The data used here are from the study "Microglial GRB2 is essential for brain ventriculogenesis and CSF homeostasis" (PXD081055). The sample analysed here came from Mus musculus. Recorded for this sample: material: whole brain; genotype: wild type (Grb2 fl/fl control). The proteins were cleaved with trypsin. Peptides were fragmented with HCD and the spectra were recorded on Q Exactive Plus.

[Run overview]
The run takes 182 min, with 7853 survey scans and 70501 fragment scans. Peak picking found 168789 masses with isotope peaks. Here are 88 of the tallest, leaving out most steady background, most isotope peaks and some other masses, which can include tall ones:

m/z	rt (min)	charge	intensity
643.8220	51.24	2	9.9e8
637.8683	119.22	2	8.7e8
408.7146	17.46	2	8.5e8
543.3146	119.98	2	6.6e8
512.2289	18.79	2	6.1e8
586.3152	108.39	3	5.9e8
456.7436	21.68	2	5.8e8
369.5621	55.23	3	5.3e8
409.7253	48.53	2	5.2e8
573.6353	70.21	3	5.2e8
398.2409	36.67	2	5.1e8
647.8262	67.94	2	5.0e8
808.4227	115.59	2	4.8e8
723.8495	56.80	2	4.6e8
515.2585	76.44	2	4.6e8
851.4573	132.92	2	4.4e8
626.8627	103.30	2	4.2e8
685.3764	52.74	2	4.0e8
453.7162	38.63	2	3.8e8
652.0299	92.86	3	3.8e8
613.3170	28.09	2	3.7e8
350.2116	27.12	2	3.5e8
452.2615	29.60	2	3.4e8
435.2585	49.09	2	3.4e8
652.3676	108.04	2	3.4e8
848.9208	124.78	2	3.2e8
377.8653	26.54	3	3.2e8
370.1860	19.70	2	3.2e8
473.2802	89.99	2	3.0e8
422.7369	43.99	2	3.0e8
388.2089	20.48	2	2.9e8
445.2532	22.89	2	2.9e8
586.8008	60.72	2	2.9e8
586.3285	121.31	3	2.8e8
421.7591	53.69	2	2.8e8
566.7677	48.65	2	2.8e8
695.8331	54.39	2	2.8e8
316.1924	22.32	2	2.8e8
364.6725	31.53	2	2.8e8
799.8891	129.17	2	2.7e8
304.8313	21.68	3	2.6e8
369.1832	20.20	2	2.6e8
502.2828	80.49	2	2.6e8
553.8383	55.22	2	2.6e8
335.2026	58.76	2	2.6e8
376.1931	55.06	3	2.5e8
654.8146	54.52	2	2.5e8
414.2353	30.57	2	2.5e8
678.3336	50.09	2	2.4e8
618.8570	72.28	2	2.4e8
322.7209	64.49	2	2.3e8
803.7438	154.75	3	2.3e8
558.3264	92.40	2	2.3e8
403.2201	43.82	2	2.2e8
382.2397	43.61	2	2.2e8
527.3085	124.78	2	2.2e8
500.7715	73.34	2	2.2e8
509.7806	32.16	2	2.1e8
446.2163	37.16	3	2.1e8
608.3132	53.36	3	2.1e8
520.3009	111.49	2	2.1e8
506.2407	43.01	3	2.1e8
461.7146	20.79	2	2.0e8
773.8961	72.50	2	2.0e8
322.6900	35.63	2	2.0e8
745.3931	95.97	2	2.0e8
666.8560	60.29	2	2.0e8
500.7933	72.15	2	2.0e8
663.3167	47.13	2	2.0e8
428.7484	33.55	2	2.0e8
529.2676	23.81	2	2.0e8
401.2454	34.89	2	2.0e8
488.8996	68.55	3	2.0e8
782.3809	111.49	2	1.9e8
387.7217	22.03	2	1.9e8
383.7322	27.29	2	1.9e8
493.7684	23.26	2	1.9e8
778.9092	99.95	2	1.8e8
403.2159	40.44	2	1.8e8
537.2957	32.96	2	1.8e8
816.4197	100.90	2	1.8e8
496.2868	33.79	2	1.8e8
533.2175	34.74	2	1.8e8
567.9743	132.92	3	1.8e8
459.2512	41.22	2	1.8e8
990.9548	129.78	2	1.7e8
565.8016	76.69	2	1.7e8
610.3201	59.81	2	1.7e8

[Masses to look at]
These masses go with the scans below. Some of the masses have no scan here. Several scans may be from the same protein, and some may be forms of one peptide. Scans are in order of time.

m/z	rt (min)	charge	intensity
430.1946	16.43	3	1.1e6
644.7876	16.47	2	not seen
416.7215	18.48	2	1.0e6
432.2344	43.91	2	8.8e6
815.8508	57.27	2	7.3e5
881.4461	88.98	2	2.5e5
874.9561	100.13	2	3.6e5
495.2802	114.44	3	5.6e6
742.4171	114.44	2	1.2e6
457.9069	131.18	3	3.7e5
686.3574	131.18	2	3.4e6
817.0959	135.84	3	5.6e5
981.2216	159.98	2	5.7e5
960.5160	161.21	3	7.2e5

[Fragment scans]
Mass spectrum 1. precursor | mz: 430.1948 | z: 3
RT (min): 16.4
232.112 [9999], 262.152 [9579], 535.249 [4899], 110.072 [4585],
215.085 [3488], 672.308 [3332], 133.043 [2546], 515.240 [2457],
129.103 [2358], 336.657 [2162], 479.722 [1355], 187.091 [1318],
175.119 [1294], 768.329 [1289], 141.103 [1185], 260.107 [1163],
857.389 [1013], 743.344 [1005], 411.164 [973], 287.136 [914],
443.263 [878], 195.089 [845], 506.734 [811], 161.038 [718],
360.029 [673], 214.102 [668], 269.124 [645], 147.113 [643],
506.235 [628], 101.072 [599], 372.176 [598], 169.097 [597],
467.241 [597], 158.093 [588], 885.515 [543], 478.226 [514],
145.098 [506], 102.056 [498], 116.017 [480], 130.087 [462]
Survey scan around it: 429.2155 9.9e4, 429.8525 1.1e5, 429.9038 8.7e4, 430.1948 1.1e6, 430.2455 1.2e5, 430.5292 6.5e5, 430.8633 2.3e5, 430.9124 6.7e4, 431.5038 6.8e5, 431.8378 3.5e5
Call: C(cam)VATNAHGTDSR
Estimated probability: 99%
Protein: Intercellular adhesion molecule 5 (Icam5, Q60625)
Annotation:
232.112 [9999] a2, 262.152 [9579] y2, 535.249 [4899] y5, 110.072 [4585] immonium H,
215.085 [3488] unassigned, 672.308 [3332] y6, 133.043 [2546] a1, 515.240 [2457] y10 2+,
129.103 [2358] unassigned, 336.657 [2162] y6 2+, 479.722 [1355] y9 2+, 187.091 [1318] unassigned,
175.119 [1294] y1, 768.329 [1289] unassigned, 141.103 [1185] unassigned, 260.107 [1163] b2,
857.389 [1013] y8, 743.344 [1005] y7, 411.164 [973] internal HGTD, 287.136 [914] internal ATN,
443.263 [878] unassigned, 195.089 [845] internal HG, 506.734 [811] unassigned, 161.038 [718] unassigned,
360.029 [673] unassigned, 214.102 [668] unassigned, 269.124 [645] internal ATN-H2O, 147.113 [643] unassigned,
506.235 [628] y10-H2O 2+, 101.072 [599] unassigned, 372.176 [598] y7 2+, 169.097 [597] unassigned,
467.241 [597] unassigned, 158.093 [588] y1-NH3, 885.515 [543] unassigned, 478.226 [514] y4,
145.098 [506] unassigned, 102.056 [498] unassigned, 116.017 [480] unassigned, 130.087 [462] unassigned

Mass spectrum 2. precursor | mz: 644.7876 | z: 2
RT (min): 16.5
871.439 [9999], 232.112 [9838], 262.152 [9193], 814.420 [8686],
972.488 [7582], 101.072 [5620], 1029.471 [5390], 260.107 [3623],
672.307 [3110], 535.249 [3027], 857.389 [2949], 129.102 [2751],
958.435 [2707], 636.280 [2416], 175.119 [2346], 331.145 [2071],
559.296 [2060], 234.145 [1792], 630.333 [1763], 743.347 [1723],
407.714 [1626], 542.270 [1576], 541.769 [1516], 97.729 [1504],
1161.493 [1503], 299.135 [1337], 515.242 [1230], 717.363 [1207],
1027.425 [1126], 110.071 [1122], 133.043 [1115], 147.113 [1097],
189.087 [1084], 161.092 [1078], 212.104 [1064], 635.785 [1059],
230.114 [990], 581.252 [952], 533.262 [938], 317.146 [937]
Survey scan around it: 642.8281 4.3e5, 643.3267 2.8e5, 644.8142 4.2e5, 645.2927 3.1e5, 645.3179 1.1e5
The same neutral mass as scan 1, at another charge and at about the same time. The peaks in common include that scan's b2, y1, y2, y5, y6, y7, y8 and y10 2+.
Call: C(cam)VATNAHGTDSR
Estimated probability: 99%
Protein: Intercellular adhesion molecule 5 (Icam5, Q60625)
Annotation:
871.439 [9999] unassigned, 232.112 [9838] a2, 262.152 [9193] y2, 814.420 [8686] unassigned,
972.488 [7582] unassigned, 101.072 [5620] unassigned, 1029.471 [5390] y10, 260.107 [3623] b2,
672.307 [3110] y6, 535.249 [3027] y5, 857.389 [2949] y8, 129.102 [2751] unassigned,
958.435 [2707] y9, 636.280 [2416] precursor-NH3 2+, 175.119 [2346] y1, 331.145 [2071] b3,
559.296 [2060] unassigned, 234.145 [1792] unassigned, 630.333 [1763] unassigned, 743.347 [1723] y7,
407.714 [1626] unassigned, 542.270 [1576] unassigned, 541.769 [1516] unassigned, 97.729 [1504] unassigned,
1161.493 [1503] unassigned, 299.135 [1337] unassigned, 515.242 [1230] y10 2+, 717.363 [1207] unassigned,
1027.425 [1126] b10, 110.071 [1122] immonium H, 133.043 [1115] a1, 147.113 [1097] unassigned,
189.087 [1084] unassigned, 161.092 [1078] unassigned, 212.104 [1064] unassigned, 635.785 [1059] precursor-H2O 2+,
230.114 [990] unassigned, 581.252 [952] unassigned, 533.262 [938] unassigned, 317.146 [937] unassigned

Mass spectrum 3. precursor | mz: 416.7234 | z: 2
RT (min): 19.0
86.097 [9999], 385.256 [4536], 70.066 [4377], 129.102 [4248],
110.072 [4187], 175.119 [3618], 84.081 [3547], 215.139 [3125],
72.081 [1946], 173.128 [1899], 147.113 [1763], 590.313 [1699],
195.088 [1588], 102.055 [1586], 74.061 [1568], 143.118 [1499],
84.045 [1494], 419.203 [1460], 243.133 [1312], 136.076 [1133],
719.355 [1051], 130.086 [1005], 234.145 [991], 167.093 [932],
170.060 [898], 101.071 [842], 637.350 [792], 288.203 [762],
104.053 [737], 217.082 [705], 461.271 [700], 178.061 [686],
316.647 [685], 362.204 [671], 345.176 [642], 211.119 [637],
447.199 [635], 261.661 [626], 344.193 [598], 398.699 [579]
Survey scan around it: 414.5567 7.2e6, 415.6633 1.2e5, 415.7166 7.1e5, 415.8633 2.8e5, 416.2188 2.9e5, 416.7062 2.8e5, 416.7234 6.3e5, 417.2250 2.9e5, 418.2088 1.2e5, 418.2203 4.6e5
Call: LEEVQSK
Estimated probability: 99%
Protein: N-acetylgalactosamine kinase (Galk2, Q68FH4)
Annotation:
86.097 [9999] immonium L/I, 385.256 [4536] unassigned, 70.066 [4377] unassigned, 129.102 [4248] y1-H2O,
110.072 [4187] unassigned, 175.119 [3618] unassigned, 84.081 [3547] immonium K-NH3, 215.139 [3125] a2,
72.081 [1946] immonium V, 173.128 [1899] unassigned, 147.113 [1763] y1, 590.313 [1699] y5,
195.088 [1588] unassigned, 102.055 [1586] immonium E, 74.061 [1568] unassigned, 143.118 [1499] unassigned,
84.045 [1494] immonium E-H2O, 419.203 [1460] unassigned, 243.133 [1312] b2, 136.076 [1133] unassigned,
719.355 [1051] y6, 130.086 [1005] y1-NH3, 234.145 [991] y2, 167.093 [932] unassigned,
170.060 [898] unassigned, 101.071 [842] immonium Q, 637.350 [792] unassigned, 288.203 [762] unassigned,
104.053 [737] unassigned, 217.082 [705] unassigned, 461.271 [700] y4, 178.061 [686] unassigned,
316.647 [685] unassigned, 362.204 [671] y3, 345.176 [642] y3-NH3, 211.119 [637] unassigned,
447.199 [635] unassigned, 261.661 [626] unassigned, 344.193 [598] y3-H2O, 398.699 [579] unassigned

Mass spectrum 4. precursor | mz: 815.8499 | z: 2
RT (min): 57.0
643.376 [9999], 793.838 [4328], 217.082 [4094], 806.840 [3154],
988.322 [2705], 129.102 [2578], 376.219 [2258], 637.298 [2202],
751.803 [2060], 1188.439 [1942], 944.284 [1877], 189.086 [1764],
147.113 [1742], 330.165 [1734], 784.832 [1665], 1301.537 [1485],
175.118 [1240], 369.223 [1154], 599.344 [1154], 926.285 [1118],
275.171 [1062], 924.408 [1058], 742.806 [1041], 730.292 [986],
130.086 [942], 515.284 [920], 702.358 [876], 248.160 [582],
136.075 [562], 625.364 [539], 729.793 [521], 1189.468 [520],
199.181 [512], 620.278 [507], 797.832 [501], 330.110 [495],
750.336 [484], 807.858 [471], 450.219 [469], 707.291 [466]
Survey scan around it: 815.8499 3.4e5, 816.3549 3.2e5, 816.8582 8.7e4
Call: SEILDESEDYSDTK
Estimated probability: 90%
Protein: Metal transporter CNNM3 (Cnnm3, Q32NY4)
Annotation:
643.376 [9999] unassigned, 793.838 [4328] unassigned, 217.082 [4094] b2, 806.840 [3154] precursor-H2O 2+,
988.322 [2705] unassigned, 129.102 [2578] y1-H2O, 376.219 [2258] unassigned, 637.298 [2202] unassigned,
751.803 [2060] unassigned, 1188.439 [1942] unassigned, 944.284 [1877] unassigned, 189.086 [1764] a2,
147.113 [1742] y1, 330.165 [1734] b3, 784.832 [1665] unassigned, 1301.537 [1485] y11,
175.118 [1240] unassigned, 369.223 [1154] unassigned, 599.344 [1154] unassigned, 926.285 [1118] unassigned,
275.171 [1062] unassigned, 924.408 [1058] unassigned, 742.806 [1041] unassigned, 730.292 [986] unassigned,
130.086 [942] y1-NH3, 515.284 [920] unassigned, 702.358 [876] unassigned, 248.160 [582] y2,
136.075 [562] immonium Y, 625.364 [539] unassigned, 729.793 [521] unassigned, 1189.468 [520] unassigned,
199.181 [512] unassigned, 620.278 [507] unassigned, 797.832 [501] unassigned, 330.110 [495] unassigned,
750.336 [484] unassigned, 807.858 [471] unassigned, 450.219 [469] y4, 707.291 [466] unassigned

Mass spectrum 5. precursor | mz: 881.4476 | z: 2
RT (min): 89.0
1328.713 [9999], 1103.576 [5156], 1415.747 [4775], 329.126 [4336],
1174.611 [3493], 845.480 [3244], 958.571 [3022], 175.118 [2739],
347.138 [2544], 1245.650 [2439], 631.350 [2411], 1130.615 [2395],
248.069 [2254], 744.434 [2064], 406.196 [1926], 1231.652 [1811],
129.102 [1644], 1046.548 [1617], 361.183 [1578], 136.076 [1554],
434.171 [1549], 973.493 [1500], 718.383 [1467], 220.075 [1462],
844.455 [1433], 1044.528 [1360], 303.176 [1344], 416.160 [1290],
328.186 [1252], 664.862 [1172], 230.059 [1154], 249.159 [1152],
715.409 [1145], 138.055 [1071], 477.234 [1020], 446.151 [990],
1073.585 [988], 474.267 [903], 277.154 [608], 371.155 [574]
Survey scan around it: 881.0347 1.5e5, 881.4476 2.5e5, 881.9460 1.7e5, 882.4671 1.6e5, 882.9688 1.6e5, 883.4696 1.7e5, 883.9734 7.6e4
Call: C(cam)SVSPTGDLTITNIQR
Estimated probability: 99%
Protein: Roundabout homolog 2 (Robo2, Q7TPD3)
Annotation:
1328.713 [9999] y12, 1103.576 [5156] unassigned, 1415.747 [4775] y13, 329.126 [4336] b3-H2O,
1174.611 [3493] unassigned, 845.480 [3244] y7, 958.571 [3022] y8, 175.118 [2739] y1,
347.138 [2544] b3, 1245.650 [2439] unassigned, 631.350 [2411] y5, 1130.615 [2395] y10,
248.069 [2254] b2, 744.434 [2064] y6, 406.196 [1926] unassigned, 1231.652 [1811] y11,
129.102 [1644] unassigned, 1046.548 [1617] unassigned, 361.183 [1578] unassigned, 136.076 [1554] unassigned,
434.171 [1549] b4, 973.493 [1500] unassigned, 718.383 [1467] unassigned, 220.075 [1462] a2,
844.455 [1433] unassigned, 1044.528 [1360] unassigned, 303.176 [1344] y2, 416.160 [1290] b4-H2O,
328.186 [1252] unassigned, 664.862 [1172] y12 2+, 230.059 [1154] b2-H2O, 249.159 [1152] unassigned,
715.409 [1145] unassigned, 138.055 [1071] unassigned, 477.234 [1020] unassigned, 446.151 [990] unassigned,
1073.585 [988] y9, 474.267 [903] unassigned, 277.154 [608] unassigned, 371.155 [574] internal PTGD

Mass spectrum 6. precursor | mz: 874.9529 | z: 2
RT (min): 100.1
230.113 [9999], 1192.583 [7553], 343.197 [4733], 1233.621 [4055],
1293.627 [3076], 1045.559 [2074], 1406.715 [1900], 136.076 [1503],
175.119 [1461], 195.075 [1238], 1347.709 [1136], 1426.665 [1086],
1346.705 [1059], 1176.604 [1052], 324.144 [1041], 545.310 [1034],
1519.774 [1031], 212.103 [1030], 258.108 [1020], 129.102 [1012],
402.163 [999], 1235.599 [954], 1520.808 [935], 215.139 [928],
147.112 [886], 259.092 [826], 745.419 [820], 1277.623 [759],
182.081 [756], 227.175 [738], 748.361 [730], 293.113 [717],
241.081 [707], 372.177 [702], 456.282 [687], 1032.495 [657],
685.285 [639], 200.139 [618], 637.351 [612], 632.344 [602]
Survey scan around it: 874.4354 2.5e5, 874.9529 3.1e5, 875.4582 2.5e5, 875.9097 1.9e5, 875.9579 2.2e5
Call: TQILTPNTQDELTFK
Estimated probability: 90%
Protein: N-acetylgalactosamine kinase (Galk2, Q68FH4)
Annotation:
230.113 [9999] b2, 1192.583 [7553] y10, 343.197 [4733] b3, 1233.621 [4055] unassigned,
1293.627 [3076] y11, 1045.559 [2074] unassigned, 1406.715 [1900] y12, 136.076 [1503] unassigned,
175.119 [1461] unassigned, 195.075 [1238] unassigned, 1347.709 [1136] unassigned, 1426.665 [1086] unassigned,
1346.705 [1059] unassigned, 1176.604 [1052] unassigned, 324.144 [1041] unassigned, 545.310 [1034] unassigned,
1519.774 [1031] unassigned, 212.103 [1030] b2-H2O, 258.108 [1020] unassigned, 129.102 [1012] y1-H2O,
402.163 [999] unassigned, 1235.599 [954] unassigned, 1520.808 [935] unassigned, 215.139 [928] internal LT,
147.112 [886] y1, 259.092 [826] unassigned, 745.419 [820] unassigned, 1277.623 [759] unassigned,
182.081 [756] unassigned, 227.175 [738] internal IL, 748.361 [730] unassigned, 293.113 [717] unassigned,
241.081 [707] unassigned, 372.177 [702] unassigned, 456.282 [687] b4, 1032.495 [657] unassigned,
685.285 [639] unassigned, 200.139 [618] unassigned, 637.351 [612] y5, 632.344 [602] unassigned
Probable second peptide in the scan: GSQELGMSNVQELSLR (2+, m/z 874.44): 175.119 [y1]; 402.163 [b4]; 745.419 [y6]; 1045.559 [y9]; 1176.604 [y10]; 1233.621 [y11]; 1346.705 [y12]

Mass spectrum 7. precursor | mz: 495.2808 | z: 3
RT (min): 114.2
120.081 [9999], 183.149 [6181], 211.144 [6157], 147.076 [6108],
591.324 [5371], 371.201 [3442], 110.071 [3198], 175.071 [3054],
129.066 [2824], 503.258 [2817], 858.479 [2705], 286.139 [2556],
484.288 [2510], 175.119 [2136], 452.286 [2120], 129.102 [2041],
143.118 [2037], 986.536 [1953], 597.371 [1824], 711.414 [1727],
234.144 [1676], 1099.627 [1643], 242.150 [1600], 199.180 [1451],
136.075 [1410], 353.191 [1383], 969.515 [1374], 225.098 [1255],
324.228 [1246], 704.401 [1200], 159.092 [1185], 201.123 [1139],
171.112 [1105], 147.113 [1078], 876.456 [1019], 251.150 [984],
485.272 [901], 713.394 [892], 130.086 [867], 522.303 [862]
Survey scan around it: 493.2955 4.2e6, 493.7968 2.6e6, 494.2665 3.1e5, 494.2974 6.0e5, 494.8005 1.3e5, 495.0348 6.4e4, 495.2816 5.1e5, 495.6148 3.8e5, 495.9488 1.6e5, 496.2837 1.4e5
Call: SSPLIQFNLLHSK
Estimated probability: 99%
Protein: AP-2 complex subunit alpha-2 (Ap2a2, P17427)
Annotation:
120.081 [9999] immonium F, 183.149 [6181] internal PL-CO, 211.144 [6157] internal PL, 147.076 [6108] a2,
591.324 [5371] unassigned, 371.201 [3442] y3, 110.071 [3198] immonium H, 175.071 [3054] b2,
129.066 [2824] unassigned, 503.258 [2817] internal IQFN, 858.479 [2705] y7, 286.139 [2556] unassigned,
484.288 [2510] y4, 175.119 [2136] unassigned, 452.286 [2120] internal PLIQ, 129.102 [2041] y1-H2O,
143.118 [2037] unassigned, 986.536 [1953] y8, 597.371 [1824] y5, 711.414 [1727] y6,
234.144 [1676] y2, 1099.627 [1643] y9, 242.150 [1600] internal IQ, 199.180 [1451] unassigned,
136.075 [1410] unassigned, 353.191 [1383] y3-H2O, 969.515 [1374] y8-NH3, 225.098 [1255] internal HS,
324.228 [1246] internal PLI, 704.401 [1200] unassigned, 159.092 [1185] unassigned, 201.123 [1139] unassigned,
171.112 [1105] unassigned, 147.113 [1078] y1, 876.456 [1019] unassigned, 251.150 [984] internal LH,
485.272 [901] unassigned, 713.394 [892] internal PLIQFN, 130.086 [867] y1-NH3, 522.303 [862] unassigned

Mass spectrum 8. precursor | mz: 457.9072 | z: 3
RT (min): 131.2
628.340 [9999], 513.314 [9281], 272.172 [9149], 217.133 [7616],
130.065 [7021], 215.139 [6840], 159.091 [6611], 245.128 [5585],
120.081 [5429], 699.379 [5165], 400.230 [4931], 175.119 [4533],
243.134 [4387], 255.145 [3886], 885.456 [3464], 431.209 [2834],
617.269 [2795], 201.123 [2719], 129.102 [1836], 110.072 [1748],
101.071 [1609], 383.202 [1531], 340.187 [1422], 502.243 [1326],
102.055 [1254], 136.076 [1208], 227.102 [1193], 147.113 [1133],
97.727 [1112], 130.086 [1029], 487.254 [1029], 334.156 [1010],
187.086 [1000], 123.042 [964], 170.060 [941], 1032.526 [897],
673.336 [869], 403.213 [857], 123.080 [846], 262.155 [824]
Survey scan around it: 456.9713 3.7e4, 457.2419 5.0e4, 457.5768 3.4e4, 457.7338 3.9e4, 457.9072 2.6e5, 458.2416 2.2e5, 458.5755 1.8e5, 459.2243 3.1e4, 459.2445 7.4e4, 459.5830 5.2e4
Call: LEPFWADLQPR
Estimated probability: 99%
Protein: Intercellular adhesion molecule 5 (Icam5, Q60625)
Annotation:
628.340 [9999] y5, 513.314 [9281] y4, 272.172 [9149] y2, 217.133 [7616] internal PF-CO,
130.065 [7021] unassigned, 215.139 [6840] a2, 159.091 [6611] immonium W, 245.128 [5585] internal PF,
120.081 [5429] immonium F, 699.379 [5165] y6, 400.230 [4931] y3, 175.119 [4533] y1,
243.134 [4387] b2, 255.145 [3886] y2-NH3, 885.456 [3464] y7, 431.209 [2834] internal PFW,
617.269 [2795] internal PFWAD, 201.123 [2719] unassigned, 129.102 [1836] unassigned, 110.072 [1748] unassigned,
101.071 [1609] immonium Q, 383.202 [1531] y3-NH3, 340.187 [1422] b3, 502.243 [1326] internal PFWA,
102.055 [1254] immonium E, 136.076 [1208] unassigned, 227.102 [1193] internal EP, 147.113 [1133] unassigned,
97.727 [1112] unassigned, 130.086 [1029] unassigned, 487.254 [1029] b4, 334.156 [1010] internal FW,
187.086 [1000] unassigned, 123.042 [964] unassigned, 170.060 [941] unassigned, 1032.526 [897] y8,
673.336 [869] b5, 403.213 [857] unassigned, 123.080 [846] unassigned, 262.155 [824] unassigned

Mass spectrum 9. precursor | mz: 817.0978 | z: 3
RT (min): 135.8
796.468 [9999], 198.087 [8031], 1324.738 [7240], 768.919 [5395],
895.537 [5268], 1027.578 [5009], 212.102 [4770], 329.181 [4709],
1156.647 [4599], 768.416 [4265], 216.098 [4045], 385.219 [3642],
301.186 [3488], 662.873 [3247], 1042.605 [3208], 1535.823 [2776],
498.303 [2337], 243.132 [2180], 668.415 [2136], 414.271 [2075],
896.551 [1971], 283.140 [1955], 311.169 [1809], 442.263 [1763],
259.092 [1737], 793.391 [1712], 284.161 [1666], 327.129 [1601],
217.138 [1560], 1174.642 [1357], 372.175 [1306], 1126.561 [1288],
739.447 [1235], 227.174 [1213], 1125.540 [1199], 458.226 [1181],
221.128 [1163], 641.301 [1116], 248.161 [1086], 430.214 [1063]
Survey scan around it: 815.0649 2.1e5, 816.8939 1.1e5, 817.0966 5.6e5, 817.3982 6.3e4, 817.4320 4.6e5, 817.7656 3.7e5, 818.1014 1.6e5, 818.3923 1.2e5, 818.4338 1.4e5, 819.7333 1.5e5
Call: GSALLEEVDPNPANFVGAGIIHTK
Estimated probability: 99%
Protein: AP-2 complex subunit alpha-2 (Ap2a2, P17427)
Annotation:
796.468 [9999] y8, 198.087 [8031] b3-H2O, 1324.738 [7240] y13, 768.919 [5395] y15 2+ M+1,
895.537 [5268] y9, 1027.578 [5009] unassigned, 212.102 [4770] internal PN, 329.181 [4709] b4,
1156.647 [4599] y11, 768.416 [4265] y15 2+, 216.098 [4045] b3, 385.219 [3642] y3,
301.186 [3488] a4, 662.873 [3247] y13 2+, 1042.605 [3208] y10, 1535.823 [2776] y15,
498.303 [2337] y4, 243.132 [2180] internal LE, 668.415 [2136] y6, 414.271 [2075] a5,
896.551 [1971] unassigned, 283.140 [1955] internal NPA, 311.169 [1809] b4-H2O, 442.263 [1763] b5,
259.092 [1737] internal EE, 793.391 [1712] unassigned, 284.161 [1666] unassigned, 327.129 [1601] internal DPN,
217.138 [1560] unassigned, 1174.642 [1357] unassigned, 372.175 [1306] internal LEE, 1126.561 [1288] unassigned,
739.447 [1235] y7, 227.174 [1213] internal LL, 1125.540 [1199] b11, 458.226 [1181] unassigned,
221.128 [1163] unassigned, 641.301 [1116] internal PNPANF, 248.161 [1086] y2, 430.214 [1063] unassigned

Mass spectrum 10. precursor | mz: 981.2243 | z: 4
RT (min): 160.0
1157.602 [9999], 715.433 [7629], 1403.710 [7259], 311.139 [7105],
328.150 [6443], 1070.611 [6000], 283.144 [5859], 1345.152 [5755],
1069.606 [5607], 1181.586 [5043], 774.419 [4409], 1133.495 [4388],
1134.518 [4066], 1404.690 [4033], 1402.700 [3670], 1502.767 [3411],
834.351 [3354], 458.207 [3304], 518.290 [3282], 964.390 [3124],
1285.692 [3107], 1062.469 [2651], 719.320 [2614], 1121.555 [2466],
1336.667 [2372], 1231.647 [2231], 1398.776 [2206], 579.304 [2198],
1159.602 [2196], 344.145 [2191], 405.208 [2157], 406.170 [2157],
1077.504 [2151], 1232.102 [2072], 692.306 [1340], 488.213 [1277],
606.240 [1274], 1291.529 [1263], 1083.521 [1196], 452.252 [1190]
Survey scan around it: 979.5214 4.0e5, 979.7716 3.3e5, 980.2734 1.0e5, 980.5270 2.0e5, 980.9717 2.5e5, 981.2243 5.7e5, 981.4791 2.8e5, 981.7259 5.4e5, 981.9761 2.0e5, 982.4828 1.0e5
Call: VEDDFLDLDAVPETPVFDC(cam)VMDIKPETDPASLTVK picked at isotope +1
Estimated probability: 90%
Protein: Tyrosine-protein phosphatase non-receptor type 5 (Ptpn5, P54830)
Annotation:
1157.602 [9999] y11, 715.433 [7629] y7, 1403.710 [7259] unassigned, 311.139 [7105] unassigned,
328.150 [6443] internal PET, 1070.611 [6000] unassigned, 283.144 [5859] unassigned, 1345.152 [5755] y24 2+,
1069.606 [5607] unassigned, 1181.586 [5043] y21 2+, 774.419 [4409] unassigned, 1133.495 [4388] b10,
1134.518 [4066] unassigned, 1404.690 [4033] unassigned, 1402.700 [3670] unassigned, 1502.767 [3411] unassigned,
834.351 [3354] b7, 458.207 [3304] unassigned, 518.290 [3282] unassigned, 964.390 [3124] unassigned,
1285.692 [3107] y12, 1062.469 [2651] b9, 719.320 [2614] b6, 1121.555 [2466] unassigned,
1336.667 [2372] unassigned, 1231.647 [2231] unassigned, 1398.776 [2206] y13, 579.304 [2198] y11 2+,
1159.602 [2196] unassigned, 344.145 [2191] b3, 405.208 [2157] unassigned, 406.170 [2157] unassigned,
1077.504 [2151] unassigned, 1232.102 [2072] y22 2+, 692.306 [1340] unassigned, 488.213 [1277] unassigned,
606.240 [1274] b5, 1291.529 [1263] unassigned, 1083.521 [1196] y19 2+, 452.252 [1190] unassigned

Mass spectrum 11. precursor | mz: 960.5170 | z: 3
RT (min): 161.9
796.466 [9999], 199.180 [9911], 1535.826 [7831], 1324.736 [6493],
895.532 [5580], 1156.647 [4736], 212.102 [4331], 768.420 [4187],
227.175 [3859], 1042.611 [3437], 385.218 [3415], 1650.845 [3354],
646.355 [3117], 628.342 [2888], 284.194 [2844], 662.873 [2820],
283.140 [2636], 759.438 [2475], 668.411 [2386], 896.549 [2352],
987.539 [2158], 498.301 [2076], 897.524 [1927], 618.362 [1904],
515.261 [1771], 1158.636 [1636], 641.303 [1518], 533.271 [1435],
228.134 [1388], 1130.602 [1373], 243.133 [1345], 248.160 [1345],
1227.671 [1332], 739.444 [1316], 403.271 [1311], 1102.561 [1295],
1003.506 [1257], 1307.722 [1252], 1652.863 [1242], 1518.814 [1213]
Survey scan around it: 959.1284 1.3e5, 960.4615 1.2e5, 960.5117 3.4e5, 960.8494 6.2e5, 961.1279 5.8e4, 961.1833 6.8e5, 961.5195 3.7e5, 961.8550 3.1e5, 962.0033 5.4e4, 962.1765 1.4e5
Relative to scan 9, this peptide measures about 430.26 Da heavier. The peaks in common include scan 9's y8, y9, y10, y11, y13, y13 2+, y15 and y15 2+. Shifted by that mass: scan 9's b3 to 646.355 (b7 here), b4 to 759.438 (b8 here).
Call: IIGFGSALLEEVDPNPANFVGAGIIHTK
Estimated probability: 99%
Protein: AP-2 complex subunit alpha-2 (Ap2a2, P17427)
Annotation:
796.466 [9999] y8, 199.180 [9911] a2, 1535.826 [7831] y15, 1324.736 [6493] y13,
895.532 [5580] y9, 1156.647 [4736] y11, 212.102 [4331] internal PN, 768.420 [4187] y15 2+,
227.175 [3859] b2, 1042.611 [3437] y10, 385.218 [3415] y3, 1650.845 [3354] y16,
646.355 [3117] b7, 628.342 [2888] b7-H2O, 284.194 [2844] b3, 662.873 [2820] y13 2+,
283.140 [2636] internal NPA, 759.438 [2475] b8, 668.411 [2386] y6, 896.549 [2352] unassigned,
987.539 [2158] unassigned, 498.301 [2076] y4, 897.524 [1927] unassigned, 618.362 [1904] a7,
515.261 [1771] unassigned, 1158.636 [1636] unassigned, 641.303 [1518] internal PNPANF, 533.271 [1435] unassigned,
228.134 [1388] internal VGA, 1130.602 [1373] b11, 243.133 [1345] internal LE, 248.160 [1345] y2,
1227.671 [1332] y12, 739.444 [1316] y7, 403.271 [1311] unassigned, 1102.561 [1295] unassigned,
1003.506 [1257] unassigned, 1307.722 [1252] y13-NH3, 1652.863 [1242] b16, 1518.814 [1213] y15-NH3

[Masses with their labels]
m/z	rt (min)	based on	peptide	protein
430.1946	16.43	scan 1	C(cam)VATNAHGTDSR	Icam5
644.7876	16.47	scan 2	C(cam)VATNAHGTDSR	Icam5
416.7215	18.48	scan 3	LEEVQSK	Galk2
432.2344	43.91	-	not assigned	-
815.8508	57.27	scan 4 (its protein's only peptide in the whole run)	SEILDESEDYSDTK	Cnnm3 (rests on one peptide)
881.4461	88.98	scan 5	C(cam)SVSPTGDLTITNIQR	Robo2
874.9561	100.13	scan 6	TQILTPNTQDELTFK	Galk2
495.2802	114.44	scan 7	SSPLIQFNLLHSK	Ap2a2
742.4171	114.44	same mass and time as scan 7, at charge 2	SSPLIQFNLLHSK	Ap2a2
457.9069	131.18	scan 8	LEPFWADLQPR	Icam5
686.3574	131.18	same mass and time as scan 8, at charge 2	LEPFWADLQPR	Icam5
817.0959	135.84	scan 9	GSALLEEVDPNPANFVGAGIIHTK	Ap2a2
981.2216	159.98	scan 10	VEDDFLDLDAVPETPVFDC(cam)VMDIKPETDPASLTVK picked at isotope +1	Ptpn5
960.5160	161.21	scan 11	IIGFGSALLEEVDPNPANFVGAGIIHTK	Ap2a2

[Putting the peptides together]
- Scans 1, 2 and 8: 2 peptides of Intercellular adhesion molecule 5 (Icam5, Q60625). These scans cover residues 31-41 and 724-735 of its 917 residues.
- Scans 3 and 6: 2 peptides of N-acetylgalactosamine kinase (Galk2, Q68FH4). These scans cover residues 268-274 and 313-327 of its 458 residues.
- Scans 7, 9 and 11: 3 peptides of AP-2 complex subunit alpha-2 (Ap2a2, P17427). These scans cover residues 516-528 and 869-896 of its 938 residues.